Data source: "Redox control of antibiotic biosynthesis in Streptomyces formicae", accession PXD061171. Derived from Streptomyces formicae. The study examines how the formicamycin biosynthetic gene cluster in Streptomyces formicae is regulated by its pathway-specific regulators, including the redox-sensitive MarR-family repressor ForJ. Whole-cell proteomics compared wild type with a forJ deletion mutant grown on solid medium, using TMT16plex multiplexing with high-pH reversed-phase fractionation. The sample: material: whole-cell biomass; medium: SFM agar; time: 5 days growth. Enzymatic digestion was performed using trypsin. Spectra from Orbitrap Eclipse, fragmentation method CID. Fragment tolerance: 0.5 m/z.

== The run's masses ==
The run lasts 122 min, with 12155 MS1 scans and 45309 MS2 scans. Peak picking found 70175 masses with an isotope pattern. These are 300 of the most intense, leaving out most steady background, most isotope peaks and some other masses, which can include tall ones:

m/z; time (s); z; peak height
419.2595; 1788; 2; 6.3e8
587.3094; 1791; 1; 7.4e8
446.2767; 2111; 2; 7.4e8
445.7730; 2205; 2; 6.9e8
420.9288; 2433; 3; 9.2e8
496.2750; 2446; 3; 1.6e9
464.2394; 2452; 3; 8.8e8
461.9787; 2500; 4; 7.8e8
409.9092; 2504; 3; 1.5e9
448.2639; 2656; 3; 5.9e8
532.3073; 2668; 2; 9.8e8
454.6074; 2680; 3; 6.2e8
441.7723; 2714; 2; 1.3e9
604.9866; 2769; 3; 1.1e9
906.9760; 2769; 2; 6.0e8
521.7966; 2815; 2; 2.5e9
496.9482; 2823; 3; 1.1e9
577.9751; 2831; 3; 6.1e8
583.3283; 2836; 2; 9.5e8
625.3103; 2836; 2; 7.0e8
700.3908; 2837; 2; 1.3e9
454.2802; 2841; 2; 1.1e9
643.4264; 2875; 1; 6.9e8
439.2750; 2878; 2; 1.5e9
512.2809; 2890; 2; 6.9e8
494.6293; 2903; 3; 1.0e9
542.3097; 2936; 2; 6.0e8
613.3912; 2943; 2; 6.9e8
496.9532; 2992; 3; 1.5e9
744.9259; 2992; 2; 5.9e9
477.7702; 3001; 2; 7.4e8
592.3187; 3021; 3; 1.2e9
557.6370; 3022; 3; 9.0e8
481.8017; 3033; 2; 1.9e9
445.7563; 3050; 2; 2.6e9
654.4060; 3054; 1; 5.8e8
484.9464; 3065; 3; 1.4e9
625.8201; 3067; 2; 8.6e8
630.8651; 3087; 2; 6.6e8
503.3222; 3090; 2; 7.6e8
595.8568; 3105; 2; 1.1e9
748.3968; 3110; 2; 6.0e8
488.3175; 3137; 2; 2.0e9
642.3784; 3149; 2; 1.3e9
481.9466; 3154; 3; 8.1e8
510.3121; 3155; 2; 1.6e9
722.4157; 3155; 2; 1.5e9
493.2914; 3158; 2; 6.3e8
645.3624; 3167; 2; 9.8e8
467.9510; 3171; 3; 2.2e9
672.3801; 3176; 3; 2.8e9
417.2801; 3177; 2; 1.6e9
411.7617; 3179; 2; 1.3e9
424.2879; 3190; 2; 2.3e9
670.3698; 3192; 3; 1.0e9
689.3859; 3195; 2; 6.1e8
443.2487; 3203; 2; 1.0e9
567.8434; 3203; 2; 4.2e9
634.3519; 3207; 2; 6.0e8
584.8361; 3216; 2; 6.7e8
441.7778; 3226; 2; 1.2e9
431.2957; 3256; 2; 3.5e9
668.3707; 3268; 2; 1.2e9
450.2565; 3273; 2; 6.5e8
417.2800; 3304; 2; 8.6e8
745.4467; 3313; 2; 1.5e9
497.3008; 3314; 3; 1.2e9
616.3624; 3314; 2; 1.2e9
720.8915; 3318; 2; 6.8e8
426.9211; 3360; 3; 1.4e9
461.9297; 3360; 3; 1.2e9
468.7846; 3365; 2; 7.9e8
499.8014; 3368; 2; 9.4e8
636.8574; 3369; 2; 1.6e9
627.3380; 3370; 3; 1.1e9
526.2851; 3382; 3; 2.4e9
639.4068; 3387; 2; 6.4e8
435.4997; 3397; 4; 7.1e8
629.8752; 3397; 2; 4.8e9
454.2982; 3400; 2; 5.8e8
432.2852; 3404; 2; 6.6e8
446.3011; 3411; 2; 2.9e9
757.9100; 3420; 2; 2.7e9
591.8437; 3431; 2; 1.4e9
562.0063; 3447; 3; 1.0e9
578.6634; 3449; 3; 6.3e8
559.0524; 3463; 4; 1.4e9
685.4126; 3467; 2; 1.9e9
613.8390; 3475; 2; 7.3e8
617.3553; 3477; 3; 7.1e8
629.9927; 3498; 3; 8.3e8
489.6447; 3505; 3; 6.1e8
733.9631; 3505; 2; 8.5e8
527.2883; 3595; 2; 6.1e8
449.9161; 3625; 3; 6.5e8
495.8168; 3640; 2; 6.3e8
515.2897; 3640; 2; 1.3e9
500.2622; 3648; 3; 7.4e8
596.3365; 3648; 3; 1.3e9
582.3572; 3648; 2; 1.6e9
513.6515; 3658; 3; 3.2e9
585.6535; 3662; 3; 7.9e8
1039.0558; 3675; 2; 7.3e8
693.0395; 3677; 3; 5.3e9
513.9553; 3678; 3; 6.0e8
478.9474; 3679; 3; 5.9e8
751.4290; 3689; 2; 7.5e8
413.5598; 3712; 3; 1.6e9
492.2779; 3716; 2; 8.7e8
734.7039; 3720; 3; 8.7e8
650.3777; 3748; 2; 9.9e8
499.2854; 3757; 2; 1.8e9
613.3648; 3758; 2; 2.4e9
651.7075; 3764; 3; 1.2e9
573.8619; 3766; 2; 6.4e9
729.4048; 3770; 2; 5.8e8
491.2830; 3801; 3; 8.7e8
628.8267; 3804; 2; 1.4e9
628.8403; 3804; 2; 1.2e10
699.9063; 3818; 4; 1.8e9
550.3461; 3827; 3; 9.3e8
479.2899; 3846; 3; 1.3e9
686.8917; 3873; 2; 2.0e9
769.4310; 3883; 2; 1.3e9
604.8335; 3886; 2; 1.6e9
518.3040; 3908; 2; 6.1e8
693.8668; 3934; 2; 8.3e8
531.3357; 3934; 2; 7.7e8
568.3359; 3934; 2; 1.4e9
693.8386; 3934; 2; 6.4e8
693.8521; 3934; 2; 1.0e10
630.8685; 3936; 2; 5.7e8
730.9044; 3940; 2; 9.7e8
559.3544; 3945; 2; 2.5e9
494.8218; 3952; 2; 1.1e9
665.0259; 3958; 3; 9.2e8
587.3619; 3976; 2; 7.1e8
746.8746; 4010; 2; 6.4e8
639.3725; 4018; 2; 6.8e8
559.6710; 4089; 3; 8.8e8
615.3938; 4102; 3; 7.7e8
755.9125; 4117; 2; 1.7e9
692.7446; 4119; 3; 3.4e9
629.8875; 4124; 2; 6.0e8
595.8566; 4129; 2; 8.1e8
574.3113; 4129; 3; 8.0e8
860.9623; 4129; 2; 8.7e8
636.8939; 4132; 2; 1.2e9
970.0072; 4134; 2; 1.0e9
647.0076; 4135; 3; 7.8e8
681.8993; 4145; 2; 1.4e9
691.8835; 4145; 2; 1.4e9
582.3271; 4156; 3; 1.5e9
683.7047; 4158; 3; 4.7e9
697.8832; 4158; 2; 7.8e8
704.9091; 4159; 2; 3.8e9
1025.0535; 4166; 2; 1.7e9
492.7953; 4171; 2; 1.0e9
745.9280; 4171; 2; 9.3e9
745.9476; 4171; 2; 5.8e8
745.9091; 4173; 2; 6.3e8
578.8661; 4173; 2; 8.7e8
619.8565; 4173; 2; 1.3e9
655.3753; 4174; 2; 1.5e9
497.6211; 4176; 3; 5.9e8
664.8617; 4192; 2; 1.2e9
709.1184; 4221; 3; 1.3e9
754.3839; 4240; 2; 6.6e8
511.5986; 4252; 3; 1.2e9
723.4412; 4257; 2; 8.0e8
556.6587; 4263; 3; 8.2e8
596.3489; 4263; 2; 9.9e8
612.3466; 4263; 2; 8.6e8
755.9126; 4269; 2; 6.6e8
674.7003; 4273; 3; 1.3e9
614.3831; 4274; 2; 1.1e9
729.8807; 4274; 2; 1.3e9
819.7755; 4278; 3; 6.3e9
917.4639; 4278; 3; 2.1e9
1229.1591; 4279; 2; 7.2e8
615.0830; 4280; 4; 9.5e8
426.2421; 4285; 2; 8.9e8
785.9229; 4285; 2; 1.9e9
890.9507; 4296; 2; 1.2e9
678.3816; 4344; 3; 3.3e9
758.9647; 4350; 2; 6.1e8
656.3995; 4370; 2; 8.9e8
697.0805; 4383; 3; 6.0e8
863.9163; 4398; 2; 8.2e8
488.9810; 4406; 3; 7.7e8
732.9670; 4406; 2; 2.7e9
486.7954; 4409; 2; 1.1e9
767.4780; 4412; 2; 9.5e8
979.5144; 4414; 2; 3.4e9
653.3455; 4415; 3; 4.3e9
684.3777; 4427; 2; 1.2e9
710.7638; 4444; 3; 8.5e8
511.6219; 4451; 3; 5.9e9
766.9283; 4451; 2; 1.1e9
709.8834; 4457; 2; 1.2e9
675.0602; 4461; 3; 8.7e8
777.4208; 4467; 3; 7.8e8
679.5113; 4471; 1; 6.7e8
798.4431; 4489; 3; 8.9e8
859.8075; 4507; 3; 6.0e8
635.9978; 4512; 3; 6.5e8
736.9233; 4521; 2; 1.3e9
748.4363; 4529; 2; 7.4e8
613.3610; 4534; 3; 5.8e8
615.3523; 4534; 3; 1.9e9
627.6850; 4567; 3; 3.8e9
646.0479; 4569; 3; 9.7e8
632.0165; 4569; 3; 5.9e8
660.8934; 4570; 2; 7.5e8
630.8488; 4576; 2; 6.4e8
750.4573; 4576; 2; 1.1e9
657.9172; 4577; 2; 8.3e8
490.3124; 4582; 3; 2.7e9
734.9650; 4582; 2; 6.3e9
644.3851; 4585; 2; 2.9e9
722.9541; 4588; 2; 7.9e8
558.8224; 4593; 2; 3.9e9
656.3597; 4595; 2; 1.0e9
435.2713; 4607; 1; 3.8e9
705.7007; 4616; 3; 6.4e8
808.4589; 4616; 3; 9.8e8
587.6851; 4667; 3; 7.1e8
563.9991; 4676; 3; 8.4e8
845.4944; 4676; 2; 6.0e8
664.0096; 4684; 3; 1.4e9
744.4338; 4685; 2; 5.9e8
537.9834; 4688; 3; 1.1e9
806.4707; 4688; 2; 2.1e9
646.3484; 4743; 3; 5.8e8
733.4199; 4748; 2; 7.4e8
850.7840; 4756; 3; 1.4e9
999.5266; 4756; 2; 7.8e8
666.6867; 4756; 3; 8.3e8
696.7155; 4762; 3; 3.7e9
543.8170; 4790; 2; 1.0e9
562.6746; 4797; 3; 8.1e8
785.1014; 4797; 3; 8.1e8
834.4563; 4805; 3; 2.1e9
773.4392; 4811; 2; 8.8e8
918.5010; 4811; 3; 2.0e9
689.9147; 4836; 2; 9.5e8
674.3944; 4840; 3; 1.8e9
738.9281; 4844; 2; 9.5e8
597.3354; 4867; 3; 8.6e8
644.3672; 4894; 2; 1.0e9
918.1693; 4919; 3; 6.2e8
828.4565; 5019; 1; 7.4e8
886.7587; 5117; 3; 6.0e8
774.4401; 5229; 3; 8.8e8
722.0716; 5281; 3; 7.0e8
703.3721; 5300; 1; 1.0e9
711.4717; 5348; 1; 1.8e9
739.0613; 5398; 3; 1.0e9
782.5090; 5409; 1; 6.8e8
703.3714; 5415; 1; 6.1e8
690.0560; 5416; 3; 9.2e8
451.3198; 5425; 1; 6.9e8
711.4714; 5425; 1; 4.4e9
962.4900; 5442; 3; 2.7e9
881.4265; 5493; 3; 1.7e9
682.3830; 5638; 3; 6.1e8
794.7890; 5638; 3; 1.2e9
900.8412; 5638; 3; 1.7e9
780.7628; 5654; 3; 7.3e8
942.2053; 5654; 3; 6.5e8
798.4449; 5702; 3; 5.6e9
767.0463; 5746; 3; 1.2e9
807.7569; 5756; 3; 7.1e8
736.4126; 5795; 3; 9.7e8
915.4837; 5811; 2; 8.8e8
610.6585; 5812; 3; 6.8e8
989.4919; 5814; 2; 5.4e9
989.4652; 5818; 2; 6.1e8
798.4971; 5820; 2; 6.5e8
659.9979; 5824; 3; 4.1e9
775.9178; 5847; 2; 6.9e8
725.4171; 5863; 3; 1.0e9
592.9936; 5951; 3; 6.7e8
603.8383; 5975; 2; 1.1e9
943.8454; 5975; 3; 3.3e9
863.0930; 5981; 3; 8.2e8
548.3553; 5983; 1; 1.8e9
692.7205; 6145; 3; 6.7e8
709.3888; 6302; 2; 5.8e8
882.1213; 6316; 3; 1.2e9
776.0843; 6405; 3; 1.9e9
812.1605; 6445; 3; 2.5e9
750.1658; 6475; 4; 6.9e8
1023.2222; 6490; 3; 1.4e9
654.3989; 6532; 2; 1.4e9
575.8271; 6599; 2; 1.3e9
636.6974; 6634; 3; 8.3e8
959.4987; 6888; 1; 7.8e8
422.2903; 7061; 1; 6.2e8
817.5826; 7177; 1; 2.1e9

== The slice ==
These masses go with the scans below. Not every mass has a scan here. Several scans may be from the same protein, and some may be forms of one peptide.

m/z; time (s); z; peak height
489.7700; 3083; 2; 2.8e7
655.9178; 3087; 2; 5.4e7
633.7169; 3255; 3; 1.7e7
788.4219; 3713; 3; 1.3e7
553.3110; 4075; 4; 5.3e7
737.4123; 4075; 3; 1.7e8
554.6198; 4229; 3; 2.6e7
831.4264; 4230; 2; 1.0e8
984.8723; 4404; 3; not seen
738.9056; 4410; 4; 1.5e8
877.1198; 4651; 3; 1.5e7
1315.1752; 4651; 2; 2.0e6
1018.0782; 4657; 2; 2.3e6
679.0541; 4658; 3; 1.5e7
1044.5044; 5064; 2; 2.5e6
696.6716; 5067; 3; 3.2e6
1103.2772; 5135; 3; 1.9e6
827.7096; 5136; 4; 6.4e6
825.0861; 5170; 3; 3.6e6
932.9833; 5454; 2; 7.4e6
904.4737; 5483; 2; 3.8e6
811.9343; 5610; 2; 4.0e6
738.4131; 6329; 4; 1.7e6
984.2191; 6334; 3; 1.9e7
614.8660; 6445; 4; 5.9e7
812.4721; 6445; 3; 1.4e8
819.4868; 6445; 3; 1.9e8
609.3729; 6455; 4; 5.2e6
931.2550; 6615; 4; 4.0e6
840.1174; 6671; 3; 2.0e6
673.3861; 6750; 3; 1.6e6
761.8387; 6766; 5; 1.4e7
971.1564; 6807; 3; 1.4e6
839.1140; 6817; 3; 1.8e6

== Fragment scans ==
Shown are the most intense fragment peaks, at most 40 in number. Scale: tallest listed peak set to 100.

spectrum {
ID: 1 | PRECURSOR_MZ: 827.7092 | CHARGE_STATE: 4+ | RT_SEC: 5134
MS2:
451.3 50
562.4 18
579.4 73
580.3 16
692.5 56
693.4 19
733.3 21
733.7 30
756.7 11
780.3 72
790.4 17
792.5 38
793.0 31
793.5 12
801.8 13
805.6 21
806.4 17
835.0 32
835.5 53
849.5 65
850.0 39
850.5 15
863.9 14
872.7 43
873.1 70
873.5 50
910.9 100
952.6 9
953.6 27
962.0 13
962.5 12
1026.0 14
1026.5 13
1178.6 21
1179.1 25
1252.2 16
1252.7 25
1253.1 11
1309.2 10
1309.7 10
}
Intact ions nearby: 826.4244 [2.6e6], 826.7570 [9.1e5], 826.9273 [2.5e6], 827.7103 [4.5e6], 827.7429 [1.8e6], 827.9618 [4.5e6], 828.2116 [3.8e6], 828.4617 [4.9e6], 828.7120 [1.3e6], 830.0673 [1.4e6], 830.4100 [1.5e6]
Rank 1: (tmtpro)-IDLDDK(tmtpro)QFNPQQM(ox)SAFILQK(tmtpro) 99%
Source protein: Chaperone protein DnaK (dnaK, A0A291QBS4)
Labelled peaks:
451.3,y1
562.4,y2-17
579.4,y2
580.3,y2 iso1
692.5,y3
693.4,y3 iso1
792.5,b8(2+)
805.6,y4
849.5,b9(2+)
952.6,y5
962.0,b11(2+)
1026.0,b12(2+)
1178.6,b15(2+)
1252.2,b16(2+)

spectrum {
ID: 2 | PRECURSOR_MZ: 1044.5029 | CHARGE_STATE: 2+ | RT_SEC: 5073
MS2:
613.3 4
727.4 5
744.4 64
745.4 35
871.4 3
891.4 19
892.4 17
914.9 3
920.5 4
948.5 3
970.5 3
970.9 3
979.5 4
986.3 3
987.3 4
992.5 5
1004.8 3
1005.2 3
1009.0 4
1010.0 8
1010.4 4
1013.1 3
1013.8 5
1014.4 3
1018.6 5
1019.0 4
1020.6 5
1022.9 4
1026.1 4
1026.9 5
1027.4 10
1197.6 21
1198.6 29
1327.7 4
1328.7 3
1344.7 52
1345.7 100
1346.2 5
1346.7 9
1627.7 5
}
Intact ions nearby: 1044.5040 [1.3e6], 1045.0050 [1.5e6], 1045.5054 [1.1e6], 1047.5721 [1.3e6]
Rank 1: (tmtpro)-WAEQTNYFPGQNSEL 60%
Source protein: Sugar ABC transporter, sugar-binding protein (KY5_1999c, A0A291Q6B2), if the peptide is right
Labelled peaks:
727.4,y7-17
744.4,y7
745.4,y7 iso1
891.4,y8
920.5,b5
1197.6,b7
1327.7,b8-17
1328.7,b8-17 iso1
1344.7,b8

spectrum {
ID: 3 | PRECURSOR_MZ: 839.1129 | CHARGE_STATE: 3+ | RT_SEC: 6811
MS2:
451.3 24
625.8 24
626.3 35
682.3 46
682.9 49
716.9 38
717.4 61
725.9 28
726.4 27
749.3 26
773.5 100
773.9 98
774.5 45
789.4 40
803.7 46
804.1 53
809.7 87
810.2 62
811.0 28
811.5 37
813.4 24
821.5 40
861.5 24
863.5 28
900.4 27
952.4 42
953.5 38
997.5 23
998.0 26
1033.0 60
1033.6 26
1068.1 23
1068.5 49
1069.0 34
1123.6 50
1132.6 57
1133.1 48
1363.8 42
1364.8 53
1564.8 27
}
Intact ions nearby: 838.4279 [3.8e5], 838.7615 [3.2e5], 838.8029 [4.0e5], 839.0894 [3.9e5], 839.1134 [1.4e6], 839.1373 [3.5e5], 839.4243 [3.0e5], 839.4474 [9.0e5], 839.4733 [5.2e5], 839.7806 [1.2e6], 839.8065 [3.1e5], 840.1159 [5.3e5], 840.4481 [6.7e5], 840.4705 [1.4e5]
Rank 1: (tmtpro)-SILQEVEFLSLGTNDLAQYA 60%
Source protein: Phosphoenolpyruvate-protein phosphotransferase (KY5_1120, A0A291Q3P3), if the peptide is right
Labelled peaks:
625.8,b8(2+)
716.9,b10-18(2+)
725.9,b10(2+)
773.5,b11-18(2+)
861.5,b13(2+)
952.4,y9
1033.0,b16(2+)
1068.5,b17(2+)
1132.6,b18(2+)
1363.8,b9

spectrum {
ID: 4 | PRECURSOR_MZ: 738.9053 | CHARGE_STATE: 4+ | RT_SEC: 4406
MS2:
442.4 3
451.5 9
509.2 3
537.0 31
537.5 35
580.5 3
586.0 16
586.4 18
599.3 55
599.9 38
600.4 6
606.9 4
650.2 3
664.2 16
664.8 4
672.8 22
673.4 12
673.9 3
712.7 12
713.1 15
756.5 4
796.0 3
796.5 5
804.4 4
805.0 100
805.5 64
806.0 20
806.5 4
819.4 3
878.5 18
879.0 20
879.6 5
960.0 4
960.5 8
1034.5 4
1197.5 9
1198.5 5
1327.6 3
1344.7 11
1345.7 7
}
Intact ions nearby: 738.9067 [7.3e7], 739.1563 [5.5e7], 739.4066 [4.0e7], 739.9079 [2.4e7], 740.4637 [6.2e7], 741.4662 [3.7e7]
Rank 1: (tmtpro)-WAEQTNYFPGQNSELK(tmtpro)K(tmtpro) 99%
Source protein: Sugar ABC transporter, sugar-binding protein (KY5_1999c, A0A291Q6B2)
Labelled peaks:
442.4,y2(2+)
451.5,y1
537.5,y9(3+)
586.4,y10(3+)
599.3,b7(2+)
606.9,y5(2+)
664.2,y6(2+) or b8-18(2+)
672.8,b8(2+)
756.5,y8(2+)
796.0,y9-18(2+)
805.0,y9(2+)
819.4,b4
878.5,y10(2+)
960.0,y11(2+)
1034.5,b6
1197.5,b7
1198.5,b7 iso1
1327.6,b8-17
1344.7,b8
1345.7,b8 iso1

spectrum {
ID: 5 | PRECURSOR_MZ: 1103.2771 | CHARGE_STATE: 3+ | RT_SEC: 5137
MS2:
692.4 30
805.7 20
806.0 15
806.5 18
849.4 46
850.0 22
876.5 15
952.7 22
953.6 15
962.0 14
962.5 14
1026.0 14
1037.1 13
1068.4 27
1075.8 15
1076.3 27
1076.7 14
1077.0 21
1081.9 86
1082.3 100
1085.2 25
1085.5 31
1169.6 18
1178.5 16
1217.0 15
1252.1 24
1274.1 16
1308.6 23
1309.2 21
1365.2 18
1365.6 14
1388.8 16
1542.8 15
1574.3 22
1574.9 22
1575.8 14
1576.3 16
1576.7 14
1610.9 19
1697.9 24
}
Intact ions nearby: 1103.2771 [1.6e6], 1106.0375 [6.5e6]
The same neutral mass as scan 1, in a different charge state and at about the same time. The peaks in common include that scan's b9(2+), b11(2+), b12(2+), b15(2+), b16(2+), y3, y4 and y5.
Rank 1: (tmtpro)-IDLDDK(tmtpro)QFNPQQM(ox)SAFILQK(tmtpro) 99%
Source protein: Chaperone protein DnaK (dnaK, A0A291QBS4)
Labelled peaks:
692.4,y3
805.7,y4
806.0,y11(2+)
849.4,b9(2+)
876.5,b5
952.7,y5
953.6,y5 iso1
962.0,b11(2+)
1026.0,b12(2+)
1169.6,b15-18(2+)
1178.5,b15(2+)
1217.0,y15(2+)
1252.1,b16(2+)
1274.1,y16(2+)
1309.2,b17(2+)
1365.2,b18(2+)
1610.9,y11
1697.9,b9

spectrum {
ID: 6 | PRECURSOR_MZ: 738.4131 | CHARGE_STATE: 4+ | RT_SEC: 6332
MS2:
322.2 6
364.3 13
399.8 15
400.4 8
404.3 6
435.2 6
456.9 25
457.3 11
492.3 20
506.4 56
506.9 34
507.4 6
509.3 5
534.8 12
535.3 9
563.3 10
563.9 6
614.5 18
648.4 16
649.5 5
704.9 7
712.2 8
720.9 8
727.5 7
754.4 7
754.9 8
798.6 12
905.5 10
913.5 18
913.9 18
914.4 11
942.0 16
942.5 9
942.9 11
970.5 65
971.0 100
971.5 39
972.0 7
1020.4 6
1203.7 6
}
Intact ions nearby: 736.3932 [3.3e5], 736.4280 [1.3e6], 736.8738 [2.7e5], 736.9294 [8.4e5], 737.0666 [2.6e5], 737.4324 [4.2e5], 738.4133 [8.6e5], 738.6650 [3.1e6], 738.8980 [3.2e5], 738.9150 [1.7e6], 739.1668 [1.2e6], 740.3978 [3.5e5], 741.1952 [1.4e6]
Rank 1: (tmtpro)-VPLLANVGGPADVPAAVEAGAEGVGLFR 90%
Source protein: Phosphoenolpyruvate-protein phosphotransferase (KY5_1120, A0A291Q3P3)
Labelled peaks:
322.2,y2
364.3,b4(2+)
399.8,b5(2+)
404.3,b1
435.2,y3
456.9,b6(2+)
492.3,y4
506.4,b7(2+)
534.8,b8(2+)
563.3,b9(2+)
614.5,b3
648.4,y6
649.5,y6 iso1
727.5,b4
754.4,b13(2+)
798.6,b5
905.5,y9
913.5,y19(2+)
942.0,y20(2+)
971.0,y21(2+)

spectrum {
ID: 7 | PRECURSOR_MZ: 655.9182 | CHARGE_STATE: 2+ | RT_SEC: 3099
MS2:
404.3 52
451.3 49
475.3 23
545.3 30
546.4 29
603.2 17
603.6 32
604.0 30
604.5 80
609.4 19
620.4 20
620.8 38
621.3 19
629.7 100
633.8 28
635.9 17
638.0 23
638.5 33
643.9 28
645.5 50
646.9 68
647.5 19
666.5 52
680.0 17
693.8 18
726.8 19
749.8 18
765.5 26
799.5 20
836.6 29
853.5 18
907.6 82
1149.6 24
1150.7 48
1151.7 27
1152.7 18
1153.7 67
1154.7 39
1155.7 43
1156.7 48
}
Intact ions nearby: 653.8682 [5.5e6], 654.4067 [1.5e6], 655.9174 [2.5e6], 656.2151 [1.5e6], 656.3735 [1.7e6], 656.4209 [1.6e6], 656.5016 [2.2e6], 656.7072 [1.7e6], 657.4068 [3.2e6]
Rank 1: (tmtpro)-VAAVSQK(tmtpro) 99%
Source protein: Chaperone protein DnaK (dnaK, A0A291QBS4)
Labelled peaks:
404.3,b1
451.3,y1
475.3,b2
546.4,b3
645.5,b4
646.9,parent-18(2+)
666.5,y3
765.5,y4
836.6,y5
907.6,y6

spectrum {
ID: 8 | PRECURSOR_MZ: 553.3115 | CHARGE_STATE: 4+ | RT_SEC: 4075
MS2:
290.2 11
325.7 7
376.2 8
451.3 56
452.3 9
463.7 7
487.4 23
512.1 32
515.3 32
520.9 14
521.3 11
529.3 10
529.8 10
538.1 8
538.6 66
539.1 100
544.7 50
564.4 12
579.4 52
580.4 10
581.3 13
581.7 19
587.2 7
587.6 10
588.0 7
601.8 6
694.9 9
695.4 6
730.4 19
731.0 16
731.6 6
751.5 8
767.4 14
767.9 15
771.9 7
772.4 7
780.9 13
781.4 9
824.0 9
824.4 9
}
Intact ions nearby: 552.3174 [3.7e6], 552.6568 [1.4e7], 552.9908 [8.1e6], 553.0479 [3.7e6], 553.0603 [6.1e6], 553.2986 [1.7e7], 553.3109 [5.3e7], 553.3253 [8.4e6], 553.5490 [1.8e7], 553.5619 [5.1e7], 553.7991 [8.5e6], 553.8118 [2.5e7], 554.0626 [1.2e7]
Rank 1: (tmtpro)-IHVEYQQWATAQK(tmtpro) 99%
Source protein: Sugar ABC transporter, sugar-binding protein (KY5_1999c, A0A291Q6B2)
Labelled peaks:
290.2,y2(2+)
325.7,y3(2+)
376.2,y4(2+)
451.3,y1
452.3,y1 iso1
538.1,b6(2+)
579.4,y2
580.4,y2 iso1
601.8,b7(2+)
694.9,b8(2+)
730.4,b9(2+)
751.5,y4
771.9,b10-18(2+)
780.9,b10(2+)

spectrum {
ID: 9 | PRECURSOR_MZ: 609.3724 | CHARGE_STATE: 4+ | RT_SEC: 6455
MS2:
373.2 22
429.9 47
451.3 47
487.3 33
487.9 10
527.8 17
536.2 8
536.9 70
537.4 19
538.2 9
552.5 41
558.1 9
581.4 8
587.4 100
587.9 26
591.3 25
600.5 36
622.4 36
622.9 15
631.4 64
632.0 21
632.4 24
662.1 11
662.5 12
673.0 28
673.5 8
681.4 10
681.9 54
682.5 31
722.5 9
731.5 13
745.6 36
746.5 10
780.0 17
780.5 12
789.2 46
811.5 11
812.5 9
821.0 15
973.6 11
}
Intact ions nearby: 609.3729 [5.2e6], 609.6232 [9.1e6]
Rank 1: (tmtpro)-DVLLLDVTPLSLGIETK(tmtpro) 99%
Source protein: Chaperone protein DnaK (dnaK, A0A291QBS4)
Labelled peaks:
451.3,y1
552.5,y2
587.4,b8(2+)
631.4,y9(2+)
681.4,y3
681.9,y10(2+)
731.5,y11(2+)
745.6,b4
746.5,b4 iso1
789.2,y12(2+)
821.0,b13(2+)
973.6,b6

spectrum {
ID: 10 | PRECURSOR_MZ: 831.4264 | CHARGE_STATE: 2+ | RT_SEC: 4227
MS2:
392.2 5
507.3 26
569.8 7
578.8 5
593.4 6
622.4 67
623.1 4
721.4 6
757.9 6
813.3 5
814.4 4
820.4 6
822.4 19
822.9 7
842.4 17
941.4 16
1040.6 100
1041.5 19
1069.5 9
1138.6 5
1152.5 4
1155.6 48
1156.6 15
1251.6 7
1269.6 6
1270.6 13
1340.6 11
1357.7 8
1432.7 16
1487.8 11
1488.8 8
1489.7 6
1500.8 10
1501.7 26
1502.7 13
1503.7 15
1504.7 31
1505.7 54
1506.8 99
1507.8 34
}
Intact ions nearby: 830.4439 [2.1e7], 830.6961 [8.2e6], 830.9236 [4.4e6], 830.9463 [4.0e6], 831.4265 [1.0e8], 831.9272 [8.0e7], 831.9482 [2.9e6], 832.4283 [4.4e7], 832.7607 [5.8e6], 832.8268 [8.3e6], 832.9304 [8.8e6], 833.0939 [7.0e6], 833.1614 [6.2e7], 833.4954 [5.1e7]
Rank 1: (tmtpro)-SDDGYVQSLAFR 99%
Source protein: DUF2510 domain-containing protein (KY5_7023c, A0A291QK07)
Labelled peaks:
392.2,b1
507.3,b2
593.4,y5
622.4,b3
721.4,y6
820.4,y7
822.4,parent-18(2+)
842.4,b5
941.4,b6
1040.6,y9
1041.5,y9 iso1
1069.5,b7
1155.6,y10
1156.6,b8
1251.6,b9-18
1269.6,b9
1270.6,y11
1340.6,b10
1487.8,b11
1488.8,b11 iso1

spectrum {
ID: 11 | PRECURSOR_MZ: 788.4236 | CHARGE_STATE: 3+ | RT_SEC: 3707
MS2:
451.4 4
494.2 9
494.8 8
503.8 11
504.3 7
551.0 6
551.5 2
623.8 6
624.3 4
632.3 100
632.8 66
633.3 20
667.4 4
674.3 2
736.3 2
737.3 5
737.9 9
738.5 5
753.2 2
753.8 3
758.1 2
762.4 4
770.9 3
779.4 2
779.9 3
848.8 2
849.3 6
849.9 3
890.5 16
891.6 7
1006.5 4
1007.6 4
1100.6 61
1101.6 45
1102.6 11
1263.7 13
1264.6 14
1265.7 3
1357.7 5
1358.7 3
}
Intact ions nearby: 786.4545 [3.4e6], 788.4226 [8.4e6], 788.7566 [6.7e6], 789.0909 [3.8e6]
Rank 1: (tmtpro)-AAVQTDPIPC(cam)PGNASEK(tmtpro) 90%
Source protein: DUF2510 domain-containing protein (KY5_7023c, A0A291QK07)
Labelled peaks:
451.4,y1
494.2,b7(2+)
503.8,y7(2+)
551.0,b8(2+)
632.3,y9(2+)
667.4,y3
737.9,y11(2+)
890.5,b6
1006.5,y7
1007.6,y7 iso1
1100.6,b8
1101.6,b8 iso1
1263.7,y9
1357.7,b10

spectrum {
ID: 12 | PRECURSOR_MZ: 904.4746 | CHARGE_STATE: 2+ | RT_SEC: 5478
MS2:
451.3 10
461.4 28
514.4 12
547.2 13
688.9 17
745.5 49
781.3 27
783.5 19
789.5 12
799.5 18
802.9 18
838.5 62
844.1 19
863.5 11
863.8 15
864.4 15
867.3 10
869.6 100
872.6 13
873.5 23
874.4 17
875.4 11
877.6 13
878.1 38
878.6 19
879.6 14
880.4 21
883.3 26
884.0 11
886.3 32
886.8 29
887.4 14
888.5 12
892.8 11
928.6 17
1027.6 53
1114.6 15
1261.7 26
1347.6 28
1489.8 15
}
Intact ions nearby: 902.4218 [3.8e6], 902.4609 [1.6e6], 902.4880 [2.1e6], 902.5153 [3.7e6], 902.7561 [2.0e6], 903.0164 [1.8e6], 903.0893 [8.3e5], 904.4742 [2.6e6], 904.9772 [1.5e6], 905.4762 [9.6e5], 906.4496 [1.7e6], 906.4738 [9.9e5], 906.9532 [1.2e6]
Rank 1: (tmtpro)-GVPQIEVSFDIDAN 99%
Source protein: Chaperone protein DnaK (dnaK, A0A291QBS4)
Labelled peaks:
461.4,b2
547.2,y5
781.3,y7
799.5,b5
863.5,y8-17
880.4,y8
928.6,b6
1027.6,b7
1114.6,b8
1261.7,b9
1347.6,y12
1489.8,b11

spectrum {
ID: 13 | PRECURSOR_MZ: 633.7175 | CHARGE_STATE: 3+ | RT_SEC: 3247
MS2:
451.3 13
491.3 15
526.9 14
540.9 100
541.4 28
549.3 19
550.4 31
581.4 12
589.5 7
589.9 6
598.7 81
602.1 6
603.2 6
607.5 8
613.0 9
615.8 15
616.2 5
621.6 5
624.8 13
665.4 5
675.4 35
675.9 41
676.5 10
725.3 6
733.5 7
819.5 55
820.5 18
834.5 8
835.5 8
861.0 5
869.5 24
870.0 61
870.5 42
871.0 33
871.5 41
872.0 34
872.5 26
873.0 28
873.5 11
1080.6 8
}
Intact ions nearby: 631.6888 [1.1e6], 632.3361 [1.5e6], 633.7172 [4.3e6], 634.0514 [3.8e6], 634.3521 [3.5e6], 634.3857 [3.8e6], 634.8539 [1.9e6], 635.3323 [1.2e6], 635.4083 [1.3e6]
Rank 1: (tmtpro)-EDK(tmtpro)VPGDVK(tmtpro) 99%
Source protein: Chaperone protein DnaK (dnaK, A0A291QBS4)
Labelled peaks:
451.3,y1
491.3,b3(2+)
540.9,b4(2+)
549.3,b2
550.4,y2
589.5,b5(2+)
665.4,y3
675.4,b7(2+)
733.5,y8(2+)
819.5,y5
820.5,y5 iso1
1080.6,b4

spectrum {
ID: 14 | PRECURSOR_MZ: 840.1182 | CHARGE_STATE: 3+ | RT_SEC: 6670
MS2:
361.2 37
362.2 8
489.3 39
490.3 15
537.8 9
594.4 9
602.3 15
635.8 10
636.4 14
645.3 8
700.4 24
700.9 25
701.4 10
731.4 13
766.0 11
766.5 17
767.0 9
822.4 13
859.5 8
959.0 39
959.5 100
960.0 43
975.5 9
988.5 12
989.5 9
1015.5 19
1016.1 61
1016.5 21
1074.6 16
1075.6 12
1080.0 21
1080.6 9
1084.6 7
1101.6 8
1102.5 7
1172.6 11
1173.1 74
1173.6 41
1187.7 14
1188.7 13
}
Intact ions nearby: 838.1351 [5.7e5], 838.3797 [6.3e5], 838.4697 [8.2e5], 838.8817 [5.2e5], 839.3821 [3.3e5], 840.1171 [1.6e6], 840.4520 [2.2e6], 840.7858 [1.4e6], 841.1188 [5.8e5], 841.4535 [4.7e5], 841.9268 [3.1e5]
Rank 1: (tmtpro)-ELLDAEVLTELEQELQWR 99%
Source protein: Putative ATP-dependent helicase lhr (KY5_5887c, A0A291QHI9)
Labelled peaks:
361.2,y2
362.2,y2 iso1
489.3,y3
490.3,y3 iso1
537.8,b7(2+)
594.4,b8(2+)
602.3,y4
645.3,b9(2+)
700.4,b10-18(2+)
731.4,y5
766.0,b11(2+)
859.5,y6
959.5,b14(2+)
975.5,b6
988.5,y7
989.5,y7 iso1
1015.5,b15(2+)
1074.6,b7
1075.6,b7 iso1
1080.0,b16(2+)
1084.6,y8-17
1101.6,y8
1172.6,b17(2+)
1187.7,b8
1188.7,b8 iso1

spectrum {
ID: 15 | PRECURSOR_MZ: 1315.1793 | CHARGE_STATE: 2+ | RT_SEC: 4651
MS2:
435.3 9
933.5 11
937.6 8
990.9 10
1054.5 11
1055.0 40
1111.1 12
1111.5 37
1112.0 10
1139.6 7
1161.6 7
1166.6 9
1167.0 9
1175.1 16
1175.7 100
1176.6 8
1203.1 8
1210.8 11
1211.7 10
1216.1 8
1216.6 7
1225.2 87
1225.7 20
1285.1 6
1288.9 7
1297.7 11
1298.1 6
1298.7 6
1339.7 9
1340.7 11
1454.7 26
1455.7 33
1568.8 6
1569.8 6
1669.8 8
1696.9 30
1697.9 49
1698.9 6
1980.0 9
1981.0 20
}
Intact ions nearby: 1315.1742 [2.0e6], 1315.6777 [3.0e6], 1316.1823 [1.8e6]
Rank 1: (tmtpro)-RSEIFTTAEDNQPSVQIQVY 99%
Source protein: Chaperone protein DnaK (dnaK, A0A291QBS4)
Labelled peaks:
933.5,y8
937.6,b5
1055.0,b16(2+)
1111.1,b17(2+)
1139.6,b7
1175.1,b18(2+)
1175.7,y10
1176.6,y10 iso1
1210.8,b8
1211.7,b8 iso1
1339.7,b9
1454.7,b10
1568.8,b11
1569.8,b11 iso1
1696.9,b12
1980.0,b15

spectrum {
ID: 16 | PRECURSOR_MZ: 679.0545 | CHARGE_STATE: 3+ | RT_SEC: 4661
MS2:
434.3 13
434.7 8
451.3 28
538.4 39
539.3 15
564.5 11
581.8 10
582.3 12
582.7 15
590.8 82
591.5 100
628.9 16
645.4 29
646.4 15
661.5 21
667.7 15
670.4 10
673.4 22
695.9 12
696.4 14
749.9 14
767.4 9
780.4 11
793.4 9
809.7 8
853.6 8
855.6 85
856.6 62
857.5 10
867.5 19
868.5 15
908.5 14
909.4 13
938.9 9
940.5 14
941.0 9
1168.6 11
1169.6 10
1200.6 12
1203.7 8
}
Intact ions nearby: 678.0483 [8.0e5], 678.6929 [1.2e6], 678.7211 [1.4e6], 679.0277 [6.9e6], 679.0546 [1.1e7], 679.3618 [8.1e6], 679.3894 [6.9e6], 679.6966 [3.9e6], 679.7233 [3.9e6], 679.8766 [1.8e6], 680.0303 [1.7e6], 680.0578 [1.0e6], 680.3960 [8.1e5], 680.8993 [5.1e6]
Rank 1: (tmtpro)-LGAVPIPGENGGMSK(tmtpro) 90%
Source protein: Sugar ABC transporter, sugar-binding protein (KY5_1999c, A0A291Q6B2)
Labelled peaks:
434.3,y1-17
451.3,y1
538.4,y2
539.3,y2 iso1
590.8,y9(2+)
645.4,b4
646.4,b4 iso1
673.4,parent-18(3+)
695.9,y11(2+)
793.4,b14(2+)
809.7,y14(2+)
855.6,b6

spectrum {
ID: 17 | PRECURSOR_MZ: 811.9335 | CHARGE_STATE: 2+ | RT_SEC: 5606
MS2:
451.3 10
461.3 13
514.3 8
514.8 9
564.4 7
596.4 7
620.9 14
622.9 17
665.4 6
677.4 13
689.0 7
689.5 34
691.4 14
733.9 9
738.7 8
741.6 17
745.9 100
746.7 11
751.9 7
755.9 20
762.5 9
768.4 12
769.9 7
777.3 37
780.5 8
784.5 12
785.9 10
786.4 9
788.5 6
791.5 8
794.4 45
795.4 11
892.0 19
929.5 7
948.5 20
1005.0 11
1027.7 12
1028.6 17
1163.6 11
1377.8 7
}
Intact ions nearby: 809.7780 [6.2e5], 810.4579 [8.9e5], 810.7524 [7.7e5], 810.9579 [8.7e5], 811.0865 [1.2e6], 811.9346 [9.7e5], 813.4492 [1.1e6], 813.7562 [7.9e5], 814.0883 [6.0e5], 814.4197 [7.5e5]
Relative to scan 12, the neutral mass is about 185.08 Da lighter. Recurring here: that scan's b2 and b7. Moved by the same mass: that scan's y7 to 596.4 (y5 here).
Rank 1: (tmtpro)-GVPQIEVSFDID 60%
Source protein: Chaperone protein DnaK (dnaK, A0A291QBS4), if the peptide is right
Labelled peaks:
461.3,b2
596.4,y5
1027.7,b7

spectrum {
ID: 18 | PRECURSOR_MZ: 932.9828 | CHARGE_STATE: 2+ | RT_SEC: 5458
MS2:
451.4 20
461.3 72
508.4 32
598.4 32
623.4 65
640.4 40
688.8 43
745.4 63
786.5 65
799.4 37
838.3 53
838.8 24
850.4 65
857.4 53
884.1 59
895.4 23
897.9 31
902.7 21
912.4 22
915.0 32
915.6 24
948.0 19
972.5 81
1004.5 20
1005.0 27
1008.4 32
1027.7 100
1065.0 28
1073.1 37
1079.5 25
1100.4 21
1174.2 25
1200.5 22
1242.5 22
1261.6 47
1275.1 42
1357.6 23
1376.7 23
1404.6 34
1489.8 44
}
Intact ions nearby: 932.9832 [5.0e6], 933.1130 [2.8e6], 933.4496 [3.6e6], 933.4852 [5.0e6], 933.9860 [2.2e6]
Relative to scan 12, this peptide measures about 57.02 Da heavier. Shared peaks include scan 12's b2, b5, b7, b9 and b11. Moved by the same mass: scan 12's y7 to 838.3 (y8 here), y12 to 1404.6 (y13 here).
Rank 1: (tmtpro)-GVPQIEVSFDIDANG 85%
Source protein: Chaperone protein DnaK (dnaK, A0A291QBS4)
Labelled peaks:
461.3,b2
799.4,b5
838.3,y8
1027.7,b7
1261.6,b9
1376.7,b10
1404.6,y13
1489.8,b11

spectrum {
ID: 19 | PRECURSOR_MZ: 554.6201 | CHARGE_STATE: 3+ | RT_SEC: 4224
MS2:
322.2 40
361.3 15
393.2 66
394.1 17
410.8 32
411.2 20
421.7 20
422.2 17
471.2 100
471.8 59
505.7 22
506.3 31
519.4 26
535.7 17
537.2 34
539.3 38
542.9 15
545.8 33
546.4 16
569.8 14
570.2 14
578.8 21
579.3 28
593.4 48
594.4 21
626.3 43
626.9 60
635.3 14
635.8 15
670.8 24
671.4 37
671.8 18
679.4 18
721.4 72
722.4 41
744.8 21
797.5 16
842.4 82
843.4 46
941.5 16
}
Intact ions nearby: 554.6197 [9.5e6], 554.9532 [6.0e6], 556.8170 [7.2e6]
The same neutral mass as scan 10, at another charge and at about the same time. Shared peaks include that scan's b5, b6, y5 and y6.
Rank 1: (tmtpro)-SDDGYVQSLAFR 99%
Source protein: DUF2510 domain-containing protein (KY5_7023c, A0A291QK07)
Labelled peaks:
322.2,y2
361.3,y6(2+)
393.2,y3
394.1,y3 iso1
410.8,y7(2+)
471.2,b6(2+)
506.3,y4
535.7,b7(2+)
578.8,b8(2+) or y10(2+)
593.4,y5
594.4,y5 iso1
626.3,b9-18(2+)
635.3,b9(2+)
670.8,b10(2+)
679.4,b4
721.4,y6
722.4,y6 iso1
744.8,b11(2+)
842.4,b5
843.4,b5 iso1
941.5,b6

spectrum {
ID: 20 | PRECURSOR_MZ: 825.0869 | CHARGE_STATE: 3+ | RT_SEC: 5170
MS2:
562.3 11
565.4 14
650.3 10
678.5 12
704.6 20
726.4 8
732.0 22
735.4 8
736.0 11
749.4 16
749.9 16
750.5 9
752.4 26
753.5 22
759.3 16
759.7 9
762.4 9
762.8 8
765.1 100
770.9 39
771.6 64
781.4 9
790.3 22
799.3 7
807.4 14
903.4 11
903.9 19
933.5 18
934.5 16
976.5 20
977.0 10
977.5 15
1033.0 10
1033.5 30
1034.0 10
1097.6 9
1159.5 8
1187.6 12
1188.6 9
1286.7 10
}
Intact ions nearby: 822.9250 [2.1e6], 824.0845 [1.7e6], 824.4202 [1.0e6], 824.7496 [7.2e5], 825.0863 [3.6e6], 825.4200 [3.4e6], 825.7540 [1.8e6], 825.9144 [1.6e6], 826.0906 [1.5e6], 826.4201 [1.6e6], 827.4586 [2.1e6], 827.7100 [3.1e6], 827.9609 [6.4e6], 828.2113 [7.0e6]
Against scan 15, the neutral mass is about 156.11 Da lighter. The peaks in common include scan 15's y8. Moved by the same mass, divided by the ion's charge: that scan's b5 to 781.4 (b4 here), b16(2+) to 976.5 (b15(2+) here), b17(2+) to 1033.5 (b16(2+) here).
Rank 1: (tmtpro)-SEIFTTAEDNQPSVQIQVY 60%
Source protein: Chaperone protein DnaK (dnaK, A0A291QBS4), if the peptide is right
Labelled peaks:
650.3,y5
749.4,y6
770.9,b11(2+)
781.4,b4
903.4,b14-18(2+)
933.5,y8
976.5,b15(2+)
1033.5,b16(2+)

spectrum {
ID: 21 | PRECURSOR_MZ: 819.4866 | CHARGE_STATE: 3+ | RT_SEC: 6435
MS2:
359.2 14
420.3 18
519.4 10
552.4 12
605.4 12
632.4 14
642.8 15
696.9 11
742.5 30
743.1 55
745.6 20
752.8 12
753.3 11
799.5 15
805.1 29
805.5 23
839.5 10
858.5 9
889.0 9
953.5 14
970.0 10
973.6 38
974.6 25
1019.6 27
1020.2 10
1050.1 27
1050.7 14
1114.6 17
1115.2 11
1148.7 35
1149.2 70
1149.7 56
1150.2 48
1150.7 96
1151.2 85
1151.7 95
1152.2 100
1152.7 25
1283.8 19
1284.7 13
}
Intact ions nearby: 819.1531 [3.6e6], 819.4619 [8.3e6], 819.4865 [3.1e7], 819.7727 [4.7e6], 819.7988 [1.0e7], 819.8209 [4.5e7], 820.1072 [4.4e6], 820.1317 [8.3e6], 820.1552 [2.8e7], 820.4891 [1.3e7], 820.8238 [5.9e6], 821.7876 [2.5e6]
Rank 1: (tmtpro)-DVLLLDVTPLSLGIETK(tmtpro) with a sodium ion in place of a proton (+21.982 Da); the site is not settled 40%
Source protein: Chaperone protein DnaK (dnaK, A0A291QBS4), if the peptide is right
Labelled peaks:
420.3,b1
519.4,b2
552.4,y2
632.4,b3
642.8,y9(2+)
742.5,y11(2+)
745.6,b4
799.5,y4-17
858.5,b5
953.5,b15(2+)
970.0,y15(2+)
973.6,b6
974.6,b6 iso1
1283.8,y9
1284.7,y9 iso1

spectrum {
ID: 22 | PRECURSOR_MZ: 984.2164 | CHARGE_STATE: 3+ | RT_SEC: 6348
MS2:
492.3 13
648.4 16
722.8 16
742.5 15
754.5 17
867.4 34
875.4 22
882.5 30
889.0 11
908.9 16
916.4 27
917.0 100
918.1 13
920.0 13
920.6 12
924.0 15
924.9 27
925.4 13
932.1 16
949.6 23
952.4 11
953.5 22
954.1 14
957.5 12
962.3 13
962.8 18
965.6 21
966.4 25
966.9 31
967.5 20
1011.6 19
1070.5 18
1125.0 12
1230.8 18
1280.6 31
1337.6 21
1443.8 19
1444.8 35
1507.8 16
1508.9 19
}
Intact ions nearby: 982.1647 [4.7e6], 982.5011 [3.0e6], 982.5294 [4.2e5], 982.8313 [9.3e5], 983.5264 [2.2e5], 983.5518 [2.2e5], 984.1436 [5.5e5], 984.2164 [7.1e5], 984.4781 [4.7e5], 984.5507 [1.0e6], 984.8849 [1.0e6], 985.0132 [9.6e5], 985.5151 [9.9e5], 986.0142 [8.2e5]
Rank 1: (tmtpro)-VPLLANVGGPADVPAAVEAGAEGVGLFR 60%
Source protein: Phosphoenolpyruvate-protein phosphotransferase (KY5_1120, A0A291Q3P3), if the peptide is right
Labelled peaks:
492.3,y4
648.4,y6
722.8,y15(2+)
924.0,b17(2+)
1011.6,b7
1443.8,y15
1507.8,b13

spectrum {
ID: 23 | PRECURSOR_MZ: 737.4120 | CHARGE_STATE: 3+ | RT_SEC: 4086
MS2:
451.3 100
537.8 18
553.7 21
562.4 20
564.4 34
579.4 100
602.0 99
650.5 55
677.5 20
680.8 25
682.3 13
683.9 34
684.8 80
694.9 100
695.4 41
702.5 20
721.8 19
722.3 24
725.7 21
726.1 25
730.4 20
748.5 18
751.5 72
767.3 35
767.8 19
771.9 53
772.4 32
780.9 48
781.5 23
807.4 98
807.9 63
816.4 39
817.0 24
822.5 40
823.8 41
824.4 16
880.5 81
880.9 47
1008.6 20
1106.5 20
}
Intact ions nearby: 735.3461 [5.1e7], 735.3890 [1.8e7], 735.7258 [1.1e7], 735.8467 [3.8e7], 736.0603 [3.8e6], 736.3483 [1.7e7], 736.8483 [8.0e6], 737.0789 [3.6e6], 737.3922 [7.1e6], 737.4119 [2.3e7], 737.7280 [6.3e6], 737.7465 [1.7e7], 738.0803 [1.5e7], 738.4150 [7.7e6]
Same neutral mass as scan 8, in a different charge state and at about the same time. Recurring here: scan 8's b6(2+), b7(2+), b8(2+), b9(2+), b10(2+), y1, y2 and y4.
Rank 1: (tmtpro)-IHVEYQQWATAQK(tmtpro) 99%
Source protein: Sugar ABC transporter, sugar-binding protein (KY5_1999c, A0A291Q6B2)
Labelled peaks:
451.3,y1
537.8,b6(2+)
562.4,y2-17
579.4,y2
602.0,b7(2+)
650.5,y3
694.9,b8(2+)
730.4,b9(2+)
751.5,y4
780.9,b10(2+)
816.4,b11(2+)
822.5,y5
880.5,b12(2+)
1008.6,y6

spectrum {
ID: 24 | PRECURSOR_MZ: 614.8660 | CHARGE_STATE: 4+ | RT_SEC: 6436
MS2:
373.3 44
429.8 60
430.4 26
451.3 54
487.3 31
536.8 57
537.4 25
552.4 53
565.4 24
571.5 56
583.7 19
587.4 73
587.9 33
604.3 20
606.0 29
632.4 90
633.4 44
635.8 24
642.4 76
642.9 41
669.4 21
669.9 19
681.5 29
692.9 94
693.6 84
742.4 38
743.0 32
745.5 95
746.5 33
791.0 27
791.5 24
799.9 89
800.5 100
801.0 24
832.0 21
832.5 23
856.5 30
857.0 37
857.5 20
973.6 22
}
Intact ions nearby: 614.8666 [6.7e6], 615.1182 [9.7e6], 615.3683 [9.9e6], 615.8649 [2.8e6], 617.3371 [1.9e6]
Compared with scan 9, the neutral mass is about 21.97 Da heavier. Recurring here: scan 9's b4, b6, b8(2+), y1 and y2. Moved by the same mass, divided by the ion's charge: that scan's y9(2+) to 642.4, y11(2+) to 742.4, y12(2+) to 799.9.
Rank 1: (tmtpro)-DVLLLDVTPLSLGIETK(tmtpro) with a sodium ion in place of a proton (+21.982 Da) (unlocalised) 90%
Source protein: Chaperone protein DnaK (dnaK, A0A291QBS4)
Labelled peaks:
451.3,y1
552.4,y2
587.4,b8(2+)
604.3,a3
632.4,b3
633.4,b3 iso1
635.8,b9(2+)
642.4,y9(2+)
742.4,y11(2+)
745.5,b4
746.5,b4 iso1
791.0,y12-18(2+)
799.9,y12(2+)
857.0,y13(2+)
973.6,b6

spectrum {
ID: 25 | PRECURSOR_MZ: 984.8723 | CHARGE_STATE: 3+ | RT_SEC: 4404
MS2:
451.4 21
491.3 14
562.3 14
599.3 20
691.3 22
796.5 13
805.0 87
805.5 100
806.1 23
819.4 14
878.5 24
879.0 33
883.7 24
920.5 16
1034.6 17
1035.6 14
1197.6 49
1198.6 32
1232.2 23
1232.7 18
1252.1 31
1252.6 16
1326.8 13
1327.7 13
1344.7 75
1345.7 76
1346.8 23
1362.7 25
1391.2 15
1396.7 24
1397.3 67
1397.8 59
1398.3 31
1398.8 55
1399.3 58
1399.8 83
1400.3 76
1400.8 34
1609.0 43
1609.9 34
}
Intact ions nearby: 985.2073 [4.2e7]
The same neutral mass as scan 4, at another charge and at about the same time. Shared peaks include scan 4's b4, b6, b7, b7(2+), b8, y1, y9(2+) and y10(2+).
Rank 1: (tmtpro)-WAEQTNYFPGQNSELK(tmtpro)K(tmtpro) 99%
Source protein: Sugar ABC transporter, sugar-binding protein (KY5_1999c, A0A291Q6B2)
Labelled peaks:
451.4,y1
491.3,b1
562.3,b2
599.3,b7(2+)
691.3,b3
805.0,y9(2+)
819.4,b4
878.5,y10(2+)
883.7,y2
920.5,b5
1034.6,b6
1197.6,b7
1198.6,b7 iso1
1252.1,b16(2+)
1326.8,y6
1327.7,b8-17
1344.7,b8
1345.7,b8 iso1
1609.0,y9
1609.9,y9 iso1

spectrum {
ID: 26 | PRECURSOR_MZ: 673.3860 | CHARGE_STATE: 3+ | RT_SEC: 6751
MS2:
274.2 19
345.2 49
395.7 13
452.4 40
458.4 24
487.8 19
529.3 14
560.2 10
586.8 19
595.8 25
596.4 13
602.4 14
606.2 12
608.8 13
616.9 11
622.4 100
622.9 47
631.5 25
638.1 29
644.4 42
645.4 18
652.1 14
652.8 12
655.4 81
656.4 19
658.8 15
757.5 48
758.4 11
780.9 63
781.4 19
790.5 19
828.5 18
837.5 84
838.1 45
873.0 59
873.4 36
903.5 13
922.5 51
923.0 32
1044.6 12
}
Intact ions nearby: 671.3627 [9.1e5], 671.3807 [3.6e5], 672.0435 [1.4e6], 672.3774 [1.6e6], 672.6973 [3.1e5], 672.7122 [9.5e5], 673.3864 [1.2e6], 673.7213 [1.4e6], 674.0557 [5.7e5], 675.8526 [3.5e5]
Rank 1: (tmtpro)-ATLEAIADTALDALAVR 99%
Source protein: Transcriptional regulator, TetR family (KY5_0856, A0A291Q326)
Labelled peaks:
274.2,y2
345.2,y3
395.7,b5(2+)
458.4,y4
487.8,b7(2+)
529.3,y5
595.8,b9(2+)
622.4,b10-18(2+)
631.5,b10(2+)
644.4,y6
645.4,y6 iso1
757.5,y7
758.4,y7 iso1
780.9,b13(2+)
790.5,b5
828.5,y8
837.5,b14(2+)
873.0,b15(2+)
903.5,b6
922.5,b16(2+)
1044.6,y10

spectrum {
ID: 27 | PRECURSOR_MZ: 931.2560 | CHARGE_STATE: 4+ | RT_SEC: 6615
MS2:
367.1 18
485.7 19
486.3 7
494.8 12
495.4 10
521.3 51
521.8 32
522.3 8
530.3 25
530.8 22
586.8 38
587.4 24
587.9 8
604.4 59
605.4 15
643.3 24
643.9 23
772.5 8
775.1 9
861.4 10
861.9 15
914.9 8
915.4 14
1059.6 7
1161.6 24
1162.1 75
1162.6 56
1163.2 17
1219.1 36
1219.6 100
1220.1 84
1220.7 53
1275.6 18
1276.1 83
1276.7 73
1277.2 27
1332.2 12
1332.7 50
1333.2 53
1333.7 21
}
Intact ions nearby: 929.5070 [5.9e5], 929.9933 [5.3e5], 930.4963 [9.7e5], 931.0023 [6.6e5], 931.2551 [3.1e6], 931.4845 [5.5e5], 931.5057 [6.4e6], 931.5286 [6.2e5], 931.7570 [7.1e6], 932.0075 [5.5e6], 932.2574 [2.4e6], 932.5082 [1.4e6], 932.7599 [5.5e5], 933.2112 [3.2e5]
Rank 1: (tmtpro)-DLAPADTALLDPALVLGFVTEEGGPTSHSAILAR 60%
Source protein: Phosphoenolpyruvate-protein phosphotransferase (KY5_1120, A0A291Q3P3), if the peptide is right
Labelled peaks:
494.8,b7(2+)
530.3,b8(2+)
604.4,b3
605.4,b3 iso1
772.5,b5
775.1,y23(3+)
915.4,y18(2+)
1059.6,b8
1162.1,y23(2+)
1219.6,y24(2+)
1276.1,y25(2+)
1332.7,y26(2+)

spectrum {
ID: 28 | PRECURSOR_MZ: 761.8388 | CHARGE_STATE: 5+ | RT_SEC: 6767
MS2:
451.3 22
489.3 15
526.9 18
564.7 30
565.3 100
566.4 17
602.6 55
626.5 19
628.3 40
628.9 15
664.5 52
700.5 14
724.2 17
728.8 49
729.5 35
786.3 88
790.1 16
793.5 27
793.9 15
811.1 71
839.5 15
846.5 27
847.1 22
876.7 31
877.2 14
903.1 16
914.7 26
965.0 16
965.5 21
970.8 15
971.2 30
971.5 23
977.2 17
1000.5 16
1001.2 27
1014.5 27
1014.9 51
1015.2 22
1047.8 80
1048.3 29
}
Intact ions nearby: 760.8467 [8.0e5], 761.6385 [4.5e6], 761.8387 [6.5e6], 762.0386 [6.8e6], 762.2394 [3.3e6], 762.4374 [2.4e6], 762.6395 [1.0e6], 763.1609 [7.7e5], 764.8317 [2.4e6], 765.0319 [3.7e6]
Rank 1: unidentified

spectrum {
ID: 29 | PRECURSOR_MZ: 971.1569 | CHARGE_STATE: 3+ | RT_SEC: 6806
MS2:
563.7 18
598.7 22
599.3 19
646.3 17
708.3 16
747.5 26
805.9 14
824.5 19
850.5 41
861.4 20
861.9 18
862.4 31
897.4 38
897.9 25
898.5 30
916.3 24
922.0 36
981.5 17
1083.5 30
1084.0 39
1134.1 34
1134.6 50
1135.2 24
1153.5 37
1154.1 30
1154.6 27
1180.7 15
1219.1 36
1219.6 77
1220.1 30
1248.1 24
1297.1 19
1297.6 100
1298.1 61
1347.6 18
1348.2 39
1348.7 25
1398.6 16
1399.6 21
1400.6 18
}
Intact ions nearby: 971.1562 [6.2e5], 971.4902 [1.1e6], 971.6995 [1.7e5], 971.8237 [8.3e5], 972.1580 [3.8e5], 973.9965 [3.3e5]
Rank 1: (tmtpro)-SC(cam)GVC(cam)GEAASDPLLAC(cam)VLTGLGVTSL 60%
Source protein: Phosphoenolpyruvate-protein phosphotransferase (KY5_1120, A0A291Q3P3), if the peptide is right
Labelled peaks:
646.3,y7
708.3,b4
747.5,y8
850.5,b5-18
861.4,b14(2+)
897.4,b15(2+)
1083.5,b18(2+)
1219.1,b21(2+)
1297.1,b23(2+)
1347.6,b24(2+)
1398.6,b11

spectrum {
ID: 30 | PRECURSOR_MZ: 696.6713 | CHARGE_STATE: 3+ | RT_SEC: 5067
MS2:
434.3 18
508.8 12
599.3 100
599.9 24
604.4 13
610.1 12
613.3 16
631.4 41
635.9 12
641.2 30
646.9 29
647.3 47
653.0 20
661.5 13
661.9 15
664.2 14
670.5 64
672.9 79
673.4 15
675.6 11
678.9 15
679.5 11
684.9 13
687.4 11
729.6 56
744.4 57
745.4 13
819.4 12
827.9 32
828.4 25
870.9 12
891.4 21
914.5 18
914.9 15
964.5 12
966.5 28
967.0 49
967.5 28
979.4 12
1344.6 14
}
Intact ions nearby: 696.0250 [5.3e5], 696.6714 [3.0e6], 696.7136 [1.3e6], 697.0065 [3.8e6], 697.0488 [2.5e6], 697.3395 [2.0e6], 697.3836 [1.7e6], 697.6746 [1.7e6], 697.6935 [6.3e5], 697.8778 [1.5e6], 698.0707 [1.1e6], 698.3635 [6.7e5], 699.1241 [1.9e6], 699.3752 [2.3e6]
Relative to scan 4, this peptide measures about 864.60 Da lighter. The peaks in common include that scan's b4, b7(2+), b8 and b8(2+).
Rank 1: (tmtpro)-WAEQTNYFPGQNSEL 90%
Source protein: Sugar ABC transporter, sugar-binding protein (KY5_1999c, A0A291Q6B2)
Labelled peaks:
599.3,b7(2+)
647.3,y6
672.9,b8(2+)
744.4,y7
745.4,y7 iso1
819.4,b4
870.9,b12(2+)
891.4,y8
914.5,b13(2+)
979.4,b14(2+)
1344.6,b8

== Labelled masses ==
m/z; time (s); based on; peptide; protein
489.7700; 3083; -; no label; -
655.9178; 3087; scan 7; (tmtpro)-VAAVSQK(tmtpro); dnaK
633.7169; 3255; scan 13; (tmtpro)-EDK(tmtpro)VPGDVK(tmtpro); dnaK
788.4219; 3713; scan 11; (tmtpro)-AAVQTDPIPC(cam)PGNASEK(tmtpro); DUF2510 domain-containing protein (A0A291QK07)
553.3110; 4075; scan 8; (tmtpro)-IHVEYQQWATAQK(tmtpro); Sugar ABC transporter, sugar-binding protein (A0A291Q6B2)
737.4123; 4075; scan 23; (tmtpro)-IHVEYQQWATAQK(tmtpro); Sugar ABC transporter, sugar-binding protein (A0A291Q6B2)
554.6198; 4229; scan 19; (tmtpro)-SDDGYVQSLAFR; DUF2510 domain-containing protein (A0A291QK07)
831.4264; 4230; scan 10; (tmtpro)-SDDGYVQSLAFR; DUF2510 domain-containing protein (A0A291QK07)
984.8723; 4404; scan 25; (tmtpro)-WAEQTNYFPGQNSELK(tmtpro)K(tmtpro); Sugar ABC transporter, sugar-binding protein (A0A291Q6B2)
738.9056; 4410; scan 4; (tmtpro)-WAEQTNYFPGQNSELK(tmtpro)K(tmtpro); Sugar ABC transporter, sugar-binding protein (A0A291Q6B2)
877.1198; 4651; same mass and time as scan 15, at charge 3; (tmtpro)-RSEIFTTAEDNQPSVQIQVY; dnaK
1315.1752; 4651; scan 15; (tmtpro)-RSEIFTTAEDNQPSVQIQVY; dnaK
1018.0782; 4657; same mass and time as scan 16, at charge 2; (tmtpro)-LGAVPIPGENGGMSK(tmtpro); Sugar ABC transporter, sugar-binding protein (A0A291Q6B2)
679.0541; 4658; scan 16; (tmtpro)-LGAVPIPGENGGMSK(tmtpro); Sugar ABC transporter, sugar-binding protein (A0A291Q6B2)
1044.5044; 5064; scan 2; (tmtpro)-WAEQTNYFPGQNSEL (uncertain); Sugar ABC transporter, sugar-binding protein (A0A291Q6B2), if the peptide is right
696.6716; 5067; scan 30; (tmtpro)-WAEQTNYFPGQNSEL; Sugar ABC transporter, sugar-binding protein (A0A291Q6B2)
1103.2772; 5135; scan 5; (tmtpro)-IDLDDK(tmtpro)QFNPQQM(ox)SAFILQK(tmtpro); dnaK
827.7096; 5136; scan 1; (tmtpro)-IDLDDK(tmtpro)QFNPQQM(ox)SAFILQK(tmtpro); dnaK
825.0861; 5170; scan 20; (tmtpro)-SEIFTTAEDNQPSVQIQVY (uncertain); dnaK, if the peptide is right
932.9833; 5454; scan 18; (tmtpro)-GVPQIEVSFDIDANG; dnaK
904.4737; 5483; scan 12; (tmtpro)-GVPQIEVSFDIDAN; dnaK
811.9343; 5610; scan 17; (tmtpro)-GVPQIEVSFDID (uncertain); dnaK, if the peptide is right
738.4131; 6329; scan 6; (tmtpro)-VPLLANVGGPADVPAAVEAGAEGVGLFR; Phosphoenolpyruvate-protein phosphotransferase (A0A291Q3P3)
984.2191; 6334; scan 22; (tmtpro)-VPLLANVGGPADVPAAVEAGAEGVGLFR (uncertain); Phosphoenolpyruvate-protein phosphotransferase (A0A291Q3P3), if the peptide is right
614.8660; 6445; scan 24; (tmtpro)-DVLLLDVTPLSLGIETK(tmtpro) with a sodium ion in place of a proton (+21.982 Da) (unlocalised); dnaK
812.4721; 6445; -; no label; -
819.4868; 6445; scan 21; (tmtpro)-DVLLLDVTPLSLGIETK(tmtpro) with a sodium ion in place of a proton (+21.982 Da) (unlocalised) (only a guess); dnaK, if the peptide is right
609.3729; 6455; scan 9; (tmtpro)-DVLLLDVTPLSLGIETK(tmtpro); dnaK
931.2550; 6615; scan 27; (tmtpro)-DLAPADTALLDPALVLGFVTEEGGPTSHSAILAR (uncertain); Phosphoenolpyruvate-protein phosphotransferase (A0A291Q3P3), if the peptide is right
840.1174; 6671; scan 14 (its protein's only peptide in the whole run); (tmtpro)-ELLDAEVLTELEQELQWR; Putative ATP-dependent helicase lhr (A0A291QHI9) (rests on one peptide)
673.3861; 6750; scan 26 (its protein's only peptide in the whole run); (tmtpro)-ATLEAIADTALDALAVR; Transcriptional regulator, TetR family (A0A291Q326) (rests on one peptide)
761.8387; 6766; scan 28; no label; -
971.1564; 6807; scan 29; (tmtpro)-SC(cam)GVC(cam)GEAASDPLLAC(cam)VLTGLGVTSL (uncertain); Phosphoenolpyruvate-protein phosphotransferase (A0A291Q3P3), if the peptide is right
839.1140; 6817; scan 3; (tmtpro)-SILQEVEFLSLGTNDLAQYA (uncertain); Phosphoenolpyruvate-protein phosphotransferase (A0A291Q3P3), if the peptide is right

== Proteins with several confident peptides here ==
- Scans 1, 5, 7, 9, 12, 13, 15, 18 and 24: 7 peptides of Chaperone protein DnaK (dnaK, A0A291QBS4). These scans cover residues 79-98, 359-375, 393-412, 439-453, 525-533 and 562-568 of its 624 residues. Scans 17, 20 and 21 may belong here too.
- Scans 4, 8, 16, 23, 25 and 30: 4 peptides of Sugar ABC transporter, sugar-binding protein (KY5_1999c, A0A291Q6B2). These scans cover residues 72-84, 297-311 and 346-362 of its 433 residues. Scan 2 may belong here too.
- Scans 10, 11 and 19: 2 peptides of DUF2510 domain-containing protein (KY5_7023c, A0A291QK07). These scans cover residues 181-197 and 272-283 of its 331 residues.